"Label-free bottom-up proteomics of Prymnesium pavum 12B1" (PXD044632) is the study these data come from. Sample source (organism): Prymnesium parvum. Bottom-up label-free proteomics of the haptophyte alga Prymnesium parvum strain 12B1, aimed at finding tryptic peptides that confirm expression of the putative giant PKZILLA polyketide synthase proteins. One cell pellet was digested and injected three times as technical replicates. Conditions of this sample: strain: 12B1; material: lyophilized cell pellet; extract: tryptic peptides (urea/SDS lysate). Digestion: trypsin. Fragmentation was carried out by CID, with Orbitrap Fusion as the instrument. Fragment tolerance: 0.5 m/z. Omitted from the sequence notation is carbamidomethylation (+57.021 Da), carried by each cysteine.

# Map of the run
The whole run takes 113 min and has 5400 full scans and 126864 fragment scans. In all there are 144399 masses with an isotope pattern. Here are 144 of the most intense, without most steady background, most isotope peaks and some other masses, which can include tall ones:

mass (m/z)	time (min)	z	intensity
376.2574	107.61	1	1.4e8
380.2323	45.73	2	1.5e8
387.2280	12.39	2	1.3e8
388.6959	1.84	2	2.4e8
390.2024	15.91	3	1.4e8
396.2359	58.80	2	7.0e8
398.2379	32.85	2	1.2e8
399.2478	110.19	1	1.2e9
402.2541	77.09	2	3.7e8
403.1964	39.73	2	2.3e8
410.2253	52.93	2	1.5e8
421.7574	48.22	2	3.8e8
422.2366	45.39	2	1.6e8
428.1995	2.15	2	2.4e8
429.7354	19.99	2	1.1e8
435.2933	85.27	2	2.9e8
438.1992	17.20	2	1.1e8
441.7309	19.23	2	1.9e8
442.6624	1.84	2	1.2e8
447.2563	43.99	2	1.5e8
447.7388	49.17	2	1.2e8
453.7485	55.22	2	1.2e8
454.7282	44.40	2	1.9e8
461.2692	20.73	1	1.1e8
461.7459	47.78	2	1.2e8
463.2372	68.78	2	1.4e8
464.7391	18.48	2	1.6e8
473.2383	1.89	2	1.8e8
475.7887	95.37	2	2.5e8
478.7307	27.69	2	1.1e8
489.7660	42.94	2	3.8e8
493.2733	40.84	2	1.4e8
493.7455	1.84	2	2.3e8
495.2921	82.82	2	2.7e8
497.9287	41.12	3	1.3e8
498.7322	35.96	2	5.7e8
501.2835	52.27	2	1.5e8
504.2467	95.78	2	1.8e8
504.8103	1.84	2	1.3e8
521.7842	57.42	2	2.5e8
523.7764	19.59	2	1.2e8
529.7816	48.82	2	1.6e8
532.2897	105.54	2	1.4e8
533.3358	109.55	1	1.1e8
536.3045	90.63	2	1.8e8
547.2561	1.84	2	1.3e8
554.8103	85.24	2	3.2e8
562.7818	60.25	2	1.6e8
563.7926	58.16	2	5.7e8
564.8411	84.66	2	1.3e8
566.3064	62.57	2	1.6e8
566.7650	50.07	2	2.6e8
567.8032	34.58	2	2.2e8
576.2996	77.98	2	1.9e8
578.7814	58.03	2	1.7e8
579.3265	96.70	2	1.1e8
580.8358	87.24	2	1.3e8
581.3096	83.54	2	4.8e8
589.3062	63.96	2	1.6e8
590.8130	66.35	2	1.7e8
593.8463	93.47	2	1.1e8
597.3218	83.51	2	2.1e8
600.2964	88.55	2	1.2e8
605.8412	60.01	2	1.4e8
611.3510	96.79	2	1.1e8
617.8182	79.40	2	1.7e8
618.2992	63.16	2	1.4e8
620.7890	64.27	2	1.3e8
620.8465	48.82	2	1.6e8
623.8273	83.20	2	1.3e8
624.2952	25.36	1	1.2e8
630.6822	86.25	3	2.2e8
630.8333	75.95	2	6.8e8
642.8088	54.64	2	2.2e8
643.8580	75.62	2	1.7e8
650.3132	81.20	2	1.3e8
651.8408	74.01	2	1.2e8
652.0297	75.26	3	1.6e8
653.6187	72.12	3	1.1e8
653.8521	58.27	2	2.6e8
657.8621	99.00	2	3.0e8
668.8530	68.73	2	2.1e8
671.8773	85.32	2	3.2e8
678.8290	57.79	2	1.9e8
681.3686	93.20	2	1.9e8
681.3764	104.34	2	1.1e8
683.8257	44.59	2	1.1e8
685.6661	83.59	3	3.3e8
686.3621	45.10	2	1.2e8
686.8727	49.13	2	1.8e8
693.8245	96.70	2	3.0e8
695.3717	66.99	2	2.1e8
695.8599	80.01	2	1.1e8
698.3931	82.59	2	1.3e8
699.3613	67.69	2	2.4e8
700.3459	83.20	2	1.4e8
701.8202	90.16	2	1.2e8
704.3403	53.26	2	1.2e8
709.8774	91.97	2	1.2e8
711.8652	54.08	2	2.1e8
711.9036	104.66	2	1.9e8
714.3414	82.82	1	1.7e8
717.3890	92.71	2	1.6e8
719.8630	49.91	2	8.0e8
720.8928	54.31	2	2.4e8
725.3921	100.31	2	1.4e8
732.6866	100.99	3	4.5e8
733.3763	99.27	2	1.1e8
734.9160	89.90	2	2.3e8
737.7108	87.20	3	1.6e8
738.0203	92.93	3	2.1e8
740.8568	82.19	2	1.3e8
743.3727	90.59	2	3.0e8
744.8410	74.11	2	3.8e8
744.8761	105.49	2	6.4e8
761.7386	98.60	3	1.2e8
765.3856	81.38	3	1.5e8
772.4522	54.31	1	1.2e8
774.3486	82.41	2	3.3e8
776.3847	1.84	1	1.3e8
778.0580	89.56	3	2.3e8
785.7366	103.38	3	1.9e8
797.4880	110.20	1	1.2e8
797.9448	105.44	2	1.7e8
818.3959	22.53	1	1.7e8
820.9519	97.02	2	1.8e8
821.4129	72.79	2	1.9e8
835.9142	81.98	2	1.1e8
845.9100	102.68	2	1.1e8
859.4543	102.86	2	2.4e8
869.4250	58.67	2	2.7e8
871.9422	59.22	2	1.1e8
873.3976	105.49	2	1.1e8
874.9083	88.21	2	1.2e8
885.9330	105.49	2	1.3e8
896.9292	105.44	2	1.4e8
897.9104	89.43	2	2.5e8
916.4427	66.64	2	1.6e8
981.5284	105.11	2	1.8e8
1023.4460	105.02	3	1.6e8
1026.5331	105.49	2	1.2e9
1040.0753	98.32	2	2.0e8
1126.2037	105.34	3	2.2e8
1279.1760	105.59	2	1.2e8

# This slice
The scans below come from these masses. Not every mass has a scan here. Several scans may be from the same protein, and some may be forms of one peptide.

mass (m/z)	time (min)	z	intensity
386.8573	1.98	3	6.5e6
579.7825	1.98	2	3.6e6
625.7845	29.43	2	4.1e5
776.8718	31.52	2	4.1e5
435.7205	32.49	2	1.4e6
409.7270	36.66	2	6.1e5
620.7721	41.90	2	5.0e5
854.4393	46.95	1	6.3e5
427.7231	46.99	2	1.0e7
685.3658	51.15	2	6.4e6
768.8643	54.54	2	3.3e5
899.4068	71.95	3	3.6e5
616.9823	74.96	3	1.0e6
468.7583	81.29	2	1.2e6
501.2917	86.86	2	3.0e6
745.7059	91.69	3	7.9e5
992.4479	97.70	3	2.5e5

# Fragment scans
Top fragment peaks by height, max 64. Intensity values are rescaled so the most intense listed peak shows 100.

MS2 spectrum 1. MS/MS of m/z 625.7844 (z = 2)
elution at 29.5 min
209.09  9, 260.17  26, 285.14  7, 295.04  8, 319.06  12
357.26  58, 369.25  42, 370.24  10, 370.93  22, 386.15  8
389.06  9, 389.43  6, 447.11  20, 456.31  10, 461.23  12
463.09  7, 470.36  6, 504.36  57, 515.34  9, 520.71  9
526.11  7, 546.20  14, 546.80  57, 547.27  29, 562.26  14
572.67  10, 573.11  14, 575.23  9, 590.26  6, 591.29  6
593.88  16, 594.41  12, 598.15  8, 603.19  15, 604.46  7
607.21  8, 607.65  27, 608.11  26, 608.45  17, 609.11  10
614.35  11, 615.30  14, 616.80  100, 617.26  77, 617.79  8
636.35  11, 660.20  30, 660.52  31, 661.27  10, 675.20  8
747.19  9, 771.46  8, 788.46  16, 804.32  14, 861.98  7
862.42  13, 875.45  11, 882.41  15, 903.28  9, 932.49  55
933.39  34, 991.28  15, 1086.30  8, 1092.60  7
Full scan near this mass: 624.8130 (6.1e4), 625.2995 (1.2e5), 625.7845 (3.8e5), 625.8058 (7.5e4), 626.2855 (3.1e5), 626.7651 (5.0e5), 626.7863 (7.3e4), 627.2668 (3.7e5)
Possible identities:
* TGCGSQGVDEIK	99%
Source protein: cGMP-dependent protein kinase (AB1Y20_020340, A0AB34JUU7)
Matched peaks: 260.17 = y2; 389.06 = y3; 504.36 = y4; 603.19 = y5; 660.52 = y6; 788.46 = y7; 875.45 = y8; 932.49 = y9; 1092.60 = y10; 546.80 = y10^2+; 575.23 = y11^2+; 319.06 = b3; 463.09 = b5; 591.29 = b6; 747.19 = b8; 862.42 = b9; 991.28 = b10; 771.46 = y7-17; 573.11 = b6-18; 1086.30 = b11-18; 616.80 = prec-18^2+; 933.39 = y9 13C

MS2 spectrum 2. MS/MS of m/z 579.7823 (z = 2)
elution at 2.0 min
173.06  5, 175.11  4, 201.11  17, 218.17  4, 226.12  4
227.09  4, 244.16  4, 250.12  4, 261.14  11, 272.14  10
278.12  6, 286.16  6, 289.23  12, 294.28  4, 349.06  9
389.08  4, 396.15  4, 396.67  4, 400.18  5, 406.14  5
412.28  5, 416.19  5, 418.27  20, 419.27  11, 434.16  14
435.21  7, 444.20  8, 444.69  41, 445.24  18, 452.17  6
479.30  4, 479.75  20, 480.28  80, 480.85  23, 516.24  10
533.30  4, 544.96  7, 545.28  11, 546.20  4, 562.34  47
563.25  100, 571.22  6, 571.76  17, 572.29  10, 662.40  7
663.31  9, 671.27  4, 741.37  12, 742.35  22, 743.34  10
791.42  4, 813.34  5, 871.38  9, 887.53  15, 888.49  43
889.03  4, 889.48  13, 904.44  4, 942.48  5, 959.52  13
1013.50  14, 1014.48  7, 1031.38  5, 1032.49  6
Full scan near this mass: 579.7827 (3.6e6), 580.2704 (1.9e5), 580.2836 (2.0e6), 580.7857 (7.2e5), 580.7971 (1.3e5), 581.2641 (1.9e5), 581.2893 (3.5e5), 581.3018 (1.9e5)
Possible identities:
* AEAPKEDEAAK	99%
Source protein: Elongation factor 1-beta (AB1Y20_000683, A0AB34K8Q3)
Matched peaks: 218.17 = y2; 289.23 = y3; 418.27 = y4; 533.30 = y5; 662.40 = y6; 887.53 = y8; 444.69 = y8^2+; 479.75 = y9^2+; 201.11 = b2; 272.14 = b3; 741.37 = b7; 400.18 = y4-18; 516.24 = y5-17; 479.30 = b5-18; 173.06 = a2; 244.16 = a3; 571.76 = prec-17^2+

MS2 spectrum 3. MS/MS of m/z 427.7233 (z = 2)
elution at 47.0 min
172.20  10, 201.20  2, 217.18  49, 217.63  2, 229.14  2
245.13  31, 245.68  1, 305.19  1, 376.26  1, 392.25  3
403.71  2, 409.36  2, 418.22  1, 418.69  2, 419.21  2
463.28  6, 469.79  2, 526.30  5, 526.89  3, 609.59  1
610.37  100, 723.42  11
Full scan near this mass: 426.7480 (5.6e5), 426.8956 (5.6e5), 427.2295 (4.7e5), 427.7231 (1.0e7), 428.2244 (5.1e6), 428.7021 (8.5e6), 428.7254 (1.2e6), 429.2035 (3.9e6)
Possible identities:
* MIFSAGTK	99%
Source protein: Elongation factor 1-beta (AB1Y20_000683, A0AB34K8Q3)
Matched peaks: 305.19 = y3; 463.28 = y5; 610.37 = y6; 723.42 = y7; 245.13 = b2; 392.25 = b3; 217.18 = a2; 418.69 = prec-18^2+

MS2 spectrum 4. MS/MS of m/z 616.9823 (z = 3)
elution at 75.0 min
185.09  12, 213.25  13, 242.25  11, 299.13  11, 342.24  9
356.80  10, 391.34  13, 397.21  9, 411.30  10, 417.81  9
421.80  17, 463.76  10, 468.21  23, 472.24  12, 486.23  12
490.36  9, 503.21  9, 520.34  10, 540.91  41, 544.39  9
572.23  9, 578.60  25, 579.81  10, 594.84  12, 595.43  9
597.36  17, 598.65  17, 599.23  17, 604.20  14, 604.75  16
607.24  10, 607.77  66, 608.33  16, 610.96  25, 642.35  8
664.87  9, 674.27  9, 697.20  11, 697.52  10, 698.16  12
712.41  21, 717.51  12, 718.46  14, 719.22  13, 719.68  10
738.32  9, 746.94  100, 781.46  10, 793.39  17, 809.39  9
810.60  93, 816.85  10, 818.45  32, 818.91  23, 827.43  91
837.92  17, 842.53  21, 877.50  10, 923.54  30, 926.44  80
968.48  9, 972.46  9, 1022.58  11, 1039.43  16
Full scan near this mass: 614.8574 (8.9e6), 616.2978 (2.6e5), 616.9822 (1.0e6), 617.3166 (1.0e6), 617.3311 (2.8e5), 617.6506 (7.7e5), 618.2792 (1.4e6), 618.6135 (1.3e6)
Possible identities:
* DLKPENLLVDDEGHVR	99%
Source protein: cGMP-dependent protein kinase (AB1Y20_020340, A0AB34JUU7)
Matched peaks: 411.30 = y3; 468.21 = y4; 597.36 = y5; 712.41 = y6; 356.80 = y6^2+; 827.43 = y7; 926.44 = y8; 463.76 = y8^2+; 520.34 = y9^2+; 746.94 = y13^2+; 540.91 = y14^3+; 810.60 = b7; 923.54 = b8; 1022.58 = b9; 837.92 = b15^2+; 809.39 = y7-18

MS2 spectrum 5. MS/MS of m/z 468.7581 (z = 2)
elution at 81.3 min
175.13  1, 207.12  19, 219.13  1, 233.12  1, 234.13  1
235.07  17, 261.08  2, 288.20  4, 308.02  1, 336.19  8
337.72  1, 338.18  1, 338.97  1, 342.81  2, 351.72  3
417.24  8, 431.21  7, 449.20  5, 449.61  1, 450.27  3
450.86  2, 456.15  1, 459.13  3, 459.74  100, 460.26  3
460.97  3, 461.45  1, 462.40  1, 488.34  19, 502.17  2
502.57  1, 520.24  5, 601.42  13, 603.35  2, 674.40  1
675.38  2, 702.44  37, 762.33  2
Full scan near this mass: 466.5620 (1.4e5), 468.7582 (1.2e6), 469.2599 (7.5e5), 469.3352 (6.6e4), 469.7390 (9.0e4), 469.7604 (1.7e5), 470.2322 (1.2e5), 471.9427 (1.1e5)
Possible identities:
* SFTLAELR	99%
Source protein: Sulfite oxidase (AB1Y20_000281, A0AB34K7F5)
Matched peaks: 175.13 = y1; 288.20 = y2; 417.24 = y3; 488.34 = y4; 601.42 = y5; 702.44 = y6; 351.72 = y6^2+; 235.07 = b2; 336.19 = b3; 449.20 = b4; 520.24 = b5; 762.33 = b7; 342.81 = y6-18^2+; 431.21 = b4-18; 502.17 = b5-18; 207.12 = a2; 459.74 = prec-18^2+

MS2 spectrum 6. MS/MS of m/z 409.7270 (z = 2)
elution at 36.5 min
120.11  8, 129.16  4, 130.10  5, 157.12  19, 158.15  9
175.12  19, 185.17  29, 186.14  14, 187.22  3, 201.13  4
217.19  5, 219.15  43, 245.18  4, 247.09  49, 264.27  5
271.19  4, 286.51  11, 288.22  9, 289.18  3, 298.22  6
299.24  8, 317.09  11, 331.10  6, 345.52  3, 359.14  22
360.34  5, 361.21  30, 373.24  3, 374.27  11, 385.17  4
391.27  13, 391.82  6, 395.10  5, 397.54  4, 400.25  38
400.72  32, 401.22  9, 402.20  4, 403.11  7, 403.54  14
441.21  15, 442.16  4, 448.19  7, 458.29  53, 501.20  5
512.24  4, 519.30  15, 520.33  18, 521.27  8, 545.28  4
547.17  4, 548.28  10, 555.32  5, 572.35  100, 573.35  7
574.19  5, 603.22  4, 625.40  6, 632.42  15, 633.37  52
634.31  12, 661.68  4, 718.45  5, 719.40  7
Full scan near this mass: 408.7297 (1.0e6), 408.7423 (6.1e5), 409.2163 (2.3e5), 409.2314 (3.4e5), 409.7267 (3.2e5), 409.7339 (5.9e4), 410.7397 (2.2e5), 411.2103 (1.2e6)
Possible identities:
* VFNPSVR	90%
Source protein: Sulfite oxidase (AB1Y20_000281, A0AB34K7F5)
Matched peaks: 175.12 = y1; 458.29 = y4; 572.35 = y5; 719.40 = y6; 247.09 = b2; 545.28 = b5; 157.12 = y1-18; 555.32 = y5-17; 441.21 = b4-17; 219.15 = a2; 361.21 = b3 or y3; 400.25 = prec-18^2+; 120.11 = immonium F; 442.16 = b4-17 13C; 573.35 = y5 13C

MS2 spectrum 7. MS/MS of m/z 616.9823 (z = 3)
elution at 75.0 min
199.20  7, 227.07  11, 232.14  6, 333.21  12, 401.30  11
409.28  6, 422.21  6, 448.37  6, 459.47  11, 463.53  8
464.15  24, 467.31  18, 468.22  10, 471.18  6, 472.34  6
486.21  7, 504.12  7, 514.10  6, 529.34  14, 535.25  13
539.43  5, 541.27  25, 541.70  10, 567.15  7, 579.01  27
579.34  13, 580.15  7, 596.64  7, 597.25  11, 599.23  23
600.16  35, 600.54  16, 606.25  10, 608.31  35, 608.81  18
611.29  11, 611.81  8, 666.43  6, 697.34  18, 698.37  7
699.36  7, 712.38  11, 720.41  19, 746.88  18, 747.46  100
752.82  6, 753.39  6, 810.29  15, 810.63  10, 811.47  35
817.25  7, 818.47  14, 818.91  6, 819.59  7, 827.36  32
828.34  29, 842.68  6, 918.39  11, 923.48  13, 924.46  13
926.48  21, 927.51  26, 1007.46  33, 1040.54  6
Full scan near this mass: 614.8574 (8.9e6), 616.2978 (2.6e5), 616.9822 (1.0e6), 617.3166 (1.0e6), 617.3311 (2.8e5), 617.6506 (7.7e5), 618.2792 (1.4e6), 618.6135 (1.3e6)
Same precursor as scan 4 and at about the same time. Recurring here: that scan's y4, y5, y6, y7, y8, y8^2+, y13^2+ and y14^3+.
Possible identities:
* DLKPENLLVDDEGHVR	99%
Source protein: cGMP-dependent protein kinase (AB1Y20_020340, A0AB34JUU7)
Matched peaks: 468.22 = y4; 597.25 = y5; 712.38 = y6; 827.36 = y7; 926.48 = y8; 464.15 = y8^2+; 746.88 = y13^2+; 541.27 = y14^3+; 697.34 = b6; 923.48 = b8; 810.29 = y7-17 or b7; 611.29 = prec-18^3+

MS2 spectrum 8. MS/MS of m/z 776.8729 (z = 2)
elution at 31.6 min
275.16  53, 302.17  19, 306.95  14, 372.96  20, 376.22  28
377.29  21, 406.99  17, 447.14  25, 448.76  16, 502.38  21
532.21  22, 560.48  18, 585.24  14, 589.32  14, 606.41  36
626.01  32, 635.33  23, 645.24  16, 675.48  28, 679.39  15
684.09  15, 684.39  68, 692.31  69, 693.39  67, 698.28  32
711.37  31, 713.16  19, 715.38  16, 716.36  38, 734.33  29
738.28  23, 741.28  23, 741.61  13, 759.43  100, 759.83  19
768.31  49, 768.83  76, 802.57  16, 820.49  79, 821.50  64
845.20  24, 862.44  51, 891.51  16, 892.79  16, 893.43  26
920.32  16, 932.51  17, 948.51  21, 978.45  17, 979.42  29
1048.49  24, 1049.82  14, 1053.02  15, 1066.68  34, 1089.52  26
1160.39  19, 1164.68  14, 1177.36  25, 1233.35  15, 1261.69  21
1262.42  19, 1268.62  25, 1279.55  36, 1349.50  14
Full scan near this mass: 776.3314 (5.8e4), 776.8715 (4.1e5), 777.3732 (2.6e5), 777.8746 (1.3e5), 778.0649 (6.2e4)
Possible identities:
* SVVSDSSAQSSAATAGK	99%
Source protein: DNA ligase (ATP) (AB1Y20_019436, A0AB34JVV1)
Matched peaks: 275.16 = y3; 376.22 = y4; 447.14 = y5; 692.31 = y8; 820.49 = y9; 891.51 = y10; 978.45 = y11; 684.09 = y15^2+; 948.51 = b10; 1048.49 = y12-17; 715.38 = b8-18; 1089.52 = b12-17; 768.83 = prec-17^2+

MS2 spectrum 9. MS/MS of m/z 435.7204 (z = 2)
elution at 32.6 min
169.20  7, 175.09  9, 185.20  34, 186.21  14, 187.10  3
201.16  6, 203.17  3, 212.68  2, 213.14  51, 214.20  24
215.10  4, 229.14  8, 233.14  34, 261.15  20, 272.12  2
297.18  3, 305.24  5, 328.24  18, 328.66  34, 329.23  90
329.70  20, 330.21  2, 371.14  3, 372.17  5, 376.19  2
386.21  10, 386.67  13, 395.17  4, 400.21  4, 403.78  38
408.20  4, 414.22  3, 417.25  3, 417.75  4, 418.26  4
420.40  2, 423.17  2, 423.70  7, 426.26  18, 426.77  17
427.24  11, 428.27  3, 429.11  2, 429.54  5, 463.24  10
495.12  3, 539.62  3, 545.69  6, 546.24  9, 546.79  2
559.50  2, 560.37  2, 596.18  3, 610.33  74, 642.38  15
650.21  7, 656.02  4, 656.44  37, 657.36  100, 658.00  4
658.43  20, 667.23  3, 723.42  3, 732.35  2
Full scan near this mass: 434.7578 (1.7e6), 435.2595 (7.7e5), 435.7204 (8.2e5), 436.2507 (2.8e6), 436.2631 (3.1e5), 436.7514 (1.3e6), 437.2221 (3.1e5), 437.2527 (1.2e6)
Compared with scan 3, the neutral mass is about 15.99 Da heavier. The peaks in common include that scan's y3, y5, y6 and y7. Shifted by that mass: scan 3's b2 to 261.15, b3 to 408.20.
Possible identities:
* M(ox)IFSAGTK	95%
Source protein: Elongation factor 1-beta (AB1Y20_000683, A0AB34K8Q3)
Matched peaks: 305.24 = y3; 376.19 = y4; 463.24 = y5; 610.33 = y6; 723.42 = y7; 261.15 = b2; 408.20 = b3; 495.12 = b4; 233.14 = a2; 426.77 = prec-18^2+

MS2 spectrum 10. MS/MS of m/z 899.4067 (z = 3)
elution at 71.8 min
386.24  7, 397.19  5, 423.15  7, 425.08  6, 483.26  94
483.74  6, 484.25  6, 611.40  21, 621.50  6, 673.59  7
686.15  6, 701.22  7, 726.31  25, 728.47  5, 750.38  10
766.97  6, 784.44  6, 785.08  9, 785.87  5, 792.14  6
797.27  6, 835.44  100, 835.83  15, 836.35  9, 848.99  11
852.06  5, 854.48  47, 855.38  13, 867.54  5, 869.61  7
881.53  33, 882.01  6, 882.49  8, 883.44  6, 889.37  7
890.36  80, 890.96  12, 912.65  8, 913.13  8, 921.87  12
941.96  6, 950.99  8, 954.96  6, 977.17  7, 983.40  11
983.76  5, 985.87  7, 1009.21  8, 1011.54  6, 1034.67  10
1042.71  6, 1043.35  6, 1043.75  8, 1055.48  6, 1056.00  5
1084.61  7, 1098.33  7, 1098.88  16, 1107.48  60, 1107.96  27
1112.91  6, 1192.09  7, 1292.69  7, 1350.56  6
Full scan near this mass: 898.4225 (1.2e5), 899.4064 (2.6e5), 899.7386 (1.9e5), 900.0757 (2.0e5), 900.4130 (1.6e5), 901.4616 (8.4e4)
Possible identities:
* VDVSADGGSTWHSAELTEGADQPPNR	99%
Source protein: Sulfite oxidase (AB1Y20_000281, A0AB34K7F5)
Matched peaks: 386.24 = y3; 483.26 = y4; 611.40 = y5; 726.31 = y6; 854.48 = y8; 983.40 = y9; 1084.61 = y10; 954.96 = y17^2+; 1055.48 = y20^2+; 1112.91 = y21^2+; 1192.09 = y23^2+; 701.22 = b8; 889.37 = b10; 750.38 = b15^2+; 921.87 = b18^2+; 985.87 = b20^2+; 1043.75 = b21^2+; 1107.48 = b22^2+; 913.13 = b18-18^2+; 1034.67 = b21-18^2+; 1098.88 = b22-18^2+ or b22-17^2+; 855.38 = y8 13C

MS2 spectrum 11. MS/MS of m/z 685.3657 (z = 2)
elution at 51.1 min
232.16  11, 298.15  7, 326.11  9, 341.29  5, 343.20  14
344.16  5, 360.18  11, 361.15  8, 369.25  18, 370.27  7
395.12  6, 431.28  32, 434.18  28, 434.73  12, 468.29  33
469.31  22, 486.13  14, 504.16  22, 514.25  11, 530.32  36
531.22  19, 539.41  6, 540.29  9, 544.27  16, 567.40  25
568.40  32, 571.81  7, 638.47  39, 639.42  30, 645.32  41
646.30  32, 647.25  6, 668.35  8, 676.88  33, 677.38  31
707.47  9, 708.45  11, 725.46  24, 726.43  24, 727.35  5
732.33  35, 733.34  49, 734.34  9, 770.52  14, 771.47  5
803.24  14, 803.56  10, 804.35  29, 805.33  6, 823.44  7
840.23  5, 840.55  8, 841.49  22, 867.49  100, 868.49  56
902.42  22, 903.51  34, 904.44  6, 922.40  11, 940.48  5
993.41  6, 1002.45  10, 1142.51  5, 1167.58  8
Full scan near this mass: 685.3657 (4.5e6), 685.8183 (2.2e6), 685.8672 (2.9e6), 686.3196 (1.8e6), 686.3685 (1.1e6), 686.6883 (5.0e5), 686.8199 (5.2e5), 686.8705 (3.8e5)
Possible identities:
* VVVAVVASDPDNGK	99%
Source protein: Elongation factor 1-beta (AB1Y20_000683, A0AB34K8Q3)
Matched peaks: 530.32 = y5; 645.32 = y6; 732.33 = y7; 803.24 = y8; 902.42 = y9; 298.15 = b3; 369.25 = b4; 468.29 = b5; 567.40 = b6; 638.47 = b7; 725.46 = b8; 840.55 = b9; 707.47 = b8-18; 823.44 = b9-17; 341.29 = a4; 539.41 = a6

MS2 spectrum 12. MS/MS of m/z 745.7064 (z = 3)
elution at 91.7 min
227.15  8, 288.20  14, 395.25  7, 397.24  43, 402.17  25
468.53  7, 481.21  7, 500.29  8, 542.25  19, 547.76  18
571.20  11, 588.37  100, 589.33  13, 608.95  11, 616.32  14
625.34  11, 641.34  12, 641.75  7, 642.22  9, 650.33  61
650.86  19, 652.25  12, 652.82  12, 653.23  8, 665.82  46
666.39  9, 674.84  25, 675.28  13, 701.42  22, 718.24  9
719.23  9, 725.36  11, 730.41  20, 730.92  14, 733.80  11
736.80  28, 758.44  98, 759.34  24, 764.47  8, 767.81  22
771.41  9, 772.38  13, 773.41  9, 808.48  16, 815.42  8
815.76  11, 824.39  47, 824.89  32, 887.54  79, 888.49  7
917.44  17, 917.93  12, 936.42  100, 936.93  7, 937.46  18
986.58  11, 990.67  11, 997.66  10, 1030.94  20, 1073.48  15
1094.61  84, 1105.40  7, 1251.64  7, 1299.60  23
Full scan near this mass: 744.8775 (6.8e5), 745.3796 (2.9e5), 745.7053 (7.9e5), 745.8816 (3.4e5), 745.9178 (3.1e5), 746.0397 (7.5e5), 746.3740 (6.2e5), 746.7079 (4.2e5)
Possible identities:
* ATDVAHNVQPESVEGIWNLR	99%
Source protein: Sulfite oxidase (AB1Y20_000281, A0AB34K7F5)
Matched peaks: 288.20 = y2; 402.17 = y3; 588.37 = y4; 701.42 = y5; 758.44 = y6; 887.54 = y7; 986.58 = y8; 1073.48 = y9; 1299.60 = y11; 808.48 = b8; 936.42 = b9; 625.34 = b12^2+; 674.84 = b13^2+; 767.81 = b15^2+; 824.39 = b16^2+; 917.44 = b17^2+; 1030.94 = b19^2+; 641.34 = y11-18^2+; 616.32 = b12-18^2+; 665.82 = b13-18^2+; 730.41 = b14-18^2+; 815.42 = b16-18^2+; 650.33 = y11^2+ or y17^3+; 589.33 = y4 13C; 759.34 = y6 13C; 888.49 = y7 13C

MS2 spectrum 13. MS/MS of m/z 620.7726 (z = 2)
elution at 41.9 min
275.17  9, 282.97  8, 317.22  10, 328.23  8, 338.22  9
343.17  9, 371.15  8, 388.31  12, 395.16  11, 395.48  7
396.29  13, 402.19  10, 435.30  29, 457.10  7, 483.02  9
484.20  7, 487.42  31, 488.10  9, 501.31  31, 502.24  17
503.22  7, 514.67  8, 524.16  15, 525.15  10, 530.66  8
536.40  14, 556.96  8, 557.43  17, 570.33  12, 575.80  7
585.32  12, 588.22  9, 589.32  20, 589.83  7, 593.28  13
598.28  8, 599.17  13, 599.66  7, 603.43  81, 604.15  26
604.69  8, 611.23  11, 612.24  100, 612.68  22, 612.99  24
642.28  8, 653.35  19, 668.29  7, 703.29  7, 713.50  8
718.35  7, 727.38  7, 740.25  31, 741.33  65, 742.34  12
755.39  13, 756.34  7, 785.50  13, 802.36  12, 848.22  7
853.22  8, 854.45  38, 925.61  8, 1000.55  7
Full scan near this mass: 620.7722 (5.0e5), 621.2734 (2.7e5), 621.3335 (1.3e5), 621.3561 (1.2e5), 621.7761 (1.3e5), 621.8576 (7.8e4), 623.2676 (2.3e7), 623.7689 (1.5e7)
Possible identities:
* GGDSALSEEGYR	99%
Source protein: 6-phosphofructo-2-kinase domain-containing protein (AB1Y20_000271, A0AB34K7N1)
Matched peaks: 338.22 = y2; 395.16 = y3; 524.16 = y4; 653.35 = y5; 740.25 = y6; 317.22 = b4; 388.31 = b5; 501.31 = b6; 588.22 = b7; 570.33 = b7-18; 612.24 = prec-18^2+

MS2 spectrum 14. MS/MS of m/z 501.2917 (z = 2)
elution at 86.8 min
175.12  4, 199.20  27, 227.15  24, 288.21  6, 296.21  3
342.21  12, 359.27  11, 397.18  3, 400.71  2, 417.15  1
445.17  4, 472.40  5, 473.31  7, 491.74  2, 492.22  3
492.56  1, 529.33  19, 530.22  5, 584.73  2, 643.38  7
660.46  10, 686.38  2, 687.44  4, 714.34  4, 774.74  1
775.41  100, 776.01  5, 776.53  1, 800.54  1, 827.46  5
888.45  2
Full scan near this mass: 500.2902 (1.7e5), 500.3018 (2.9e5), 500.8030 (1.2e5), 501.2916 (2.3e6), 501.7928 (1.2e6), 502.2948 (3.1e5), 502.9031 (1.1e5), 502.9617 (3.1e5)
Possible identities:
* LIDMGLAIR	99%
Source protein: cGMP-dependent protein kinase (AB1Y20_020340, A0AB34JUU7)
Matched peaks: 175.12 = y1; 288.21 = y2; 359.27 = y3; 472.40 = y4; 529.33 = y5; 660.46 = y6; 775.41 = y7; 888.45 = y8; 227.15 = b2; 342.21 = b3; 473.31 = b4; 714.34 = b7; 827.46 = b8; 199.20 = a2; 686.38 = a7; 492.22 = prec-18^2+

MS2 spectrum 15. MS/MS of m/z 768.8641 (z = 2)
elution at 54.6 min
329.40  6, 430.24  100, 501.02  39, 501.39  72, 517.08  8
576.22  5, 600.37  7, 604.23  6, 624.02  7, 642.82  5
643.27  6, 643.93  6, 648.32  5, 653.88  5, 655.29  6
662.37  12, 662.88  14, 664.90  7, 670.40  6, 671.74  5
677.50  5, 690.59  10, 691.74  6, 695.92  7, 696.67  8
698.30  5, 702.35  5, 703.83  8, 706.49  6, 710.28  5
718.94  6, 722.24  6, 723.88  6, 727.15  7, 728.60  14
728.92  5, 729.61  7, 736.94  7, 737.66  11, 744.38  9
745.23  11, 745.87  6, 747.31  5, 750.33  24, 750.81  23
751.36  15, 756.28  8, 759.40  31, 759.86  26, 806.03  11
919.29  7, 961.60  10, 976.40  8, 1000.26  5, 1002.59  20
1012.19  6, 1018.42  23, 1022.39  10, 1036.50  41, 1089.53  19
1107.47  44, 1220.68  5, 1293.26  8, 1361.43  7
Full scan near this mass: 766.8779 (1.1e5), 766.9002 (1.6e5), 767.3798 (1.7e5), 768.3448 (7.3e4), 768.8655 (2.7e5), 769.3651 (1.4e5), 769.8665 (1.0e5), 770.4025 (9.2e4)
Possible identities:
* GTTAGFSDEAVAPGTR	90%
Source protein: DNA ligase (ATP) (AB1Y20_019436, A0AB34JVV1)
Matched peaks: 430.24 = y4; 501.39 = y5; 600.37 = y6; 1002.59 = y10; 1036.50 = b11; 1107.47 = b12; 517.08 = b6-18; 604.23 = b7-18; 919.29 = b10-18; 1018.42 = b11-18; 1089.53 = b12-18; 759.40 = prec-18^2+

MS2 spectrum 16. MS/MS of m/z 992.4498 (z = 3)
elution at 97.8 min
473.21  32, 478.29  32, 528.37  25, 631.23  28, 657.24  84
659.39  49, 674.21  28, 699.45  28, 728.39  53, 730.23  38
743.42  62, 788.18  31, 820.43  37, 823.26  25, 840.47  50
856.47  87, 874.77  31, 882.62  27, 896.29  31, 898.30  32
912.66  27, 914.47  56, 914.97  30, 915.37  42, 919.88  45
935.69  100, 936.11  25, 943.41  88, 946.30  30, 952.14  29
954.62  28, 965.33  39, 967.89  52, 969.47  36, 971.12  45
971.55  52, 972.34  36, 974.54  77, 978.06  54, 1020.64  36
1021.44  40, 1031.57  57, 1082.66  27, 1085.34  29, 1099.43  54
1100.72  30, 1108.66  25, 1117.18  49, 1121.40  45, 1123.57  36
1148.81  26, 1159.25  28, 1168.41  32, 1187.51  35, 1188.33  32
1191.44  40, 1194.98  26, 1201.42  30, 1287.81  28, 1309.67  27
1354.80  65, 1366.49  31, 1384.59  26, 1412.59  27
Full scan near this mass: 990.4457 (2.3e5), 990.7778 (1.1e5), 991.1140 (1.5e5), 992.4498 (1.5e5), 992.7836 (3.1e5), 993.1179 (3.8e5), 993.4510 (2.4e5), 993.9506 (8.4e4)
Possible identities:
* (ac)-GAPMEMAALNAHM(ox)ANHSYLEGFTPTQK	90%
Source protein: Elongation factor 1-beta (AB1Y20_000683, A0AB34K8Q3)
Matched peaks: 473.21 = y4; 1020.64 = y9; 974.54 = y17^2+; 1031.57 = y18^2+; 1123.57 = y20^2+; 1159.25 = y21^2+; 1354.80 = y24^2+; 936.11 = y25^3+; 528.37 = b5; 659.39 = b6; 730.23 = b7; 914.47 = b9; 1201.42 = b22^2+; 631.23 = a6; 1099.43 = b11 or b20^2+

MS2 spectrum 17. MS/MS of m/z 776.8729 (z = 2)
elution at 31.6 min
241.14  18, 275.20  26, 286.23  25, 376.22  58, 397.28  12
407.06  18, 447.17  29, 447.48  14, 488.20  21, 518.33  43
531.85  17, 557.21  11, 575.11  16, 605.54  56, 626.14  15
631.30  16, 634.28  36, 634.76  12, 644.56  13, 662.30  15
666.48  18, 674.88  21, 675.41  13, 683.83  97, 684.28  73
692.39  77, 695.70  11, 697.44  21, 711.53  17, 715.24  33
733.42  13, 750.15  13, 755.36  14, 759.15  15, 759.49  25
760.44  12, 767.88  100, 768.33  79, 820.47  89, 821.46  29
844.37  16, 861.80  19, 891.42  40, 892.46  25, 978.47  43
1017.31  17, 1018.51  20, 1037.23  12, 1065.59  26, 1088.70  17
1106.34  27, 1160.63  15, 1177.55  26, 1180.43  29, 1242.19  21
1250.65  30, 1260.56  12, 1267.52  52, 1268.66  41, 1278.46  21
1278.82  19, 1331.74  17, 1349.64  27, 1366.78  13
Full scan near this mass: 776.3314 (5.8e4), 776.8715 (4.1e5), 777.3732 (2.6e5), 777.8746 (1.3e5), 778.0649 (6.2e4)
The same precursor as scan 8 and at about the same time. Shared peaks include that scan's y3, y4, y5, y8, y9, y10, y11 and y15^2+.
Possible identities:
* SVVSDSSAQSSAATAGK	99%
Source protein: DNA ligase (ATP) (AB1Y20_019436, A0AB34JVV1)
Matched peaks: 275.20 = y3; 376.22 = y4; 447.17 = y5; 518.33 = y6; 605.54 = y7; 692.39 = y8; 820.47 = y9; 891.42 = y10; 978.47 = y11; 1065.59 = y12; 1180.43 = y13; 1267.52 = y14; 1366.78 = y15; 683.83 = y15^2+; 286.23 = b3; 488.20 = b5; 662.30 = b7; 1177.55 = b13; 1278.46 = b14; 1349.64 = b15; 557.21 = b6-18; 844.37 = b9-17; 1018.51 = b11-17; 1260.56 = b14-18; 634.28 = y14^2+ or a7; 733.42 = b8 or y16^2+; 1250.65 = a14 or y14-17; 767.88 = prec-18^2+; 821.46 = y9 13C; 892.46 = y10 13C; 1268.66 = y14 13C

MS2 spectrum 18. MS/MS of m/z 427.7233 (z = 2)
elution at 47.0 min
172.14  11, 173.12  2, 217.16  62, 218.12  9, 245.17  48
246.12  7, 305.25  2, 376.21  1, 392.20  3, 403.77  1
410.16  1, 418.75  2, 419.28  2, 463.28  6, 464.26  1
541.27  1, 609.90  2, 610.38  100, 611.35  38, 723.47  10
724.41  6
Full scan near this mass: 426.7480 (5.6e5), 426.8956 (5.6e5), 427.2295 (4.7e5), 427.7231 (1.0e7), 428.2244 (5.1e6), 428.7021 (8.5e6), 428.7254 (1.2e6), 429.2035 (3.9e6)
The same precursor as scan 3 and at about the same time. Recurring here: that scan's b2, b3, y3, y5, y6 and y7.
Possible identities:
* MIFSAGTK	99%
Source protein: Elongation factor 1-beta (AB1Y20_000683, A0AB34K8Q3)
Matched peaks: 305.25 = y3; 463.28 = y5; 610.38 = y6; 723.47 = y7; 245.17 = b2; 392.20 = b3; 217.16 = a2; 464.26 = y5 13C; 611.35 = y6 13C; 724.41 = y7 13C

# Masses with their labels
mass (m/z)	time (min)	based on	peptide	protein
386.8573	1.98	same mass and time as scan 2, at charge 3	AEAPKEDEAAK	Elongation factor 1-beta (A0AB34K8Q3)
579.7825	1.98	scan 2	AEAPKEDEAAK	Elongation factor 1-beta (A0AB34K8Q3)
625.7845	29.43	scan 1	TGCGSQGVDEIK	cGMP-dependent protein kinase (A0AB34JUU7)
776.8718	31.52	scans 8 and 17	SVVSDSSAQSSAATAGK	DNA ligase (ATP) (A0AB34JVV1)
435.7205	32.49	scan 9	M(ox)IFSAGTK	Elongation factor 1-beta (A0AB34K8Q3)
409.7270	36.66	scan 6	VFNPSVR	Sulfite oxidase (A0AB34K7F5)
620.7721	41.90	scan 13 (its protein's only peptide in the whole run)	GGDSALSEEGYR	6-phosphofructo-2-kinase domain-containing protein (A0AB34K7N1) (rests on one peptide)
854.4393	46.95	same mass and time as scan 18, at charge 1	MIFSAGTK	Elongation factor 1-beta (A0AB34K8Q3)
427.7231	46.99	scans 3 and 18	MIFSAGTK	Elongation factor 1-beta (A0AB34K8Q3)
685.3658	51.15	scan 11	VVVAVVASDPDNGK	Elongation factor 1-beta (A0AB34K8Q3)
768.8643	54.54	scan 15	GTTAGFSDEAVAPGTR	DNA ligase (ATP) (A0AB34JVV1)
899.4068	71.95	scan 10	VDVSADGGSTWHSAELTEGADQPPNR	Sulfite oxidase (A0AB34K7F5)
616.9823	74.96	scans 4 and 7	DLKPENLLVDDEGHVR	cGMP-dependent protein kinase (A0AB34JUU7)
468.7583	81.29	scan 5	SFTLAELR	Sulfite oxidase (A0AB34K7F5)
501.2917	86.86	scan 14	LIDMGLAIR	cGMP-dependent protein kinase (A0AB34JUU7)
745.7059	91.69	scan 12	ATDVAHNVQPESVEGIWNLR	Sulfite oxidase (A0AB34K7F5)
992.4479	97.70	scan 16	(ac)-GAPMEMAALNAHM(ox)ANHSYLEGFTPTQK	Elongation factor 1-beta (A0AB34K8Q3)

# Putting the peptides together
- Scans 1, 4, 7 and 14: 3 peptides of cGMP-dependent protein kinase (AB1Y20_020340, A0AB34JUU7). These scans cover residues 768-792 and 883-894 of its 984 residues.
- Scans 2, 3, 9, 11, 16 and 18: 4 peptides of Elongation factor 1-beta (AB1Y20_000683, A0AB34K8Q3). These scans cover residues 2-28, 116-126, 207-214 and 266-279 of its 326 residues.
- Scans 5, 6, 10 and 12: 4 peptides of Sulfite oxidase (AB1Y20_000281, A0AB34K7F5). These scans cover residues 257-264, 415-421, 475-500 and 525-544 of its 562 residues.
- Scans 8, 15 and 17: 2 peptides of DNA ligase (ATP) (AB1Y20_019436, A0AB34JVV1). These scans cover residues 306-322 and 385-400 of its 487 residues.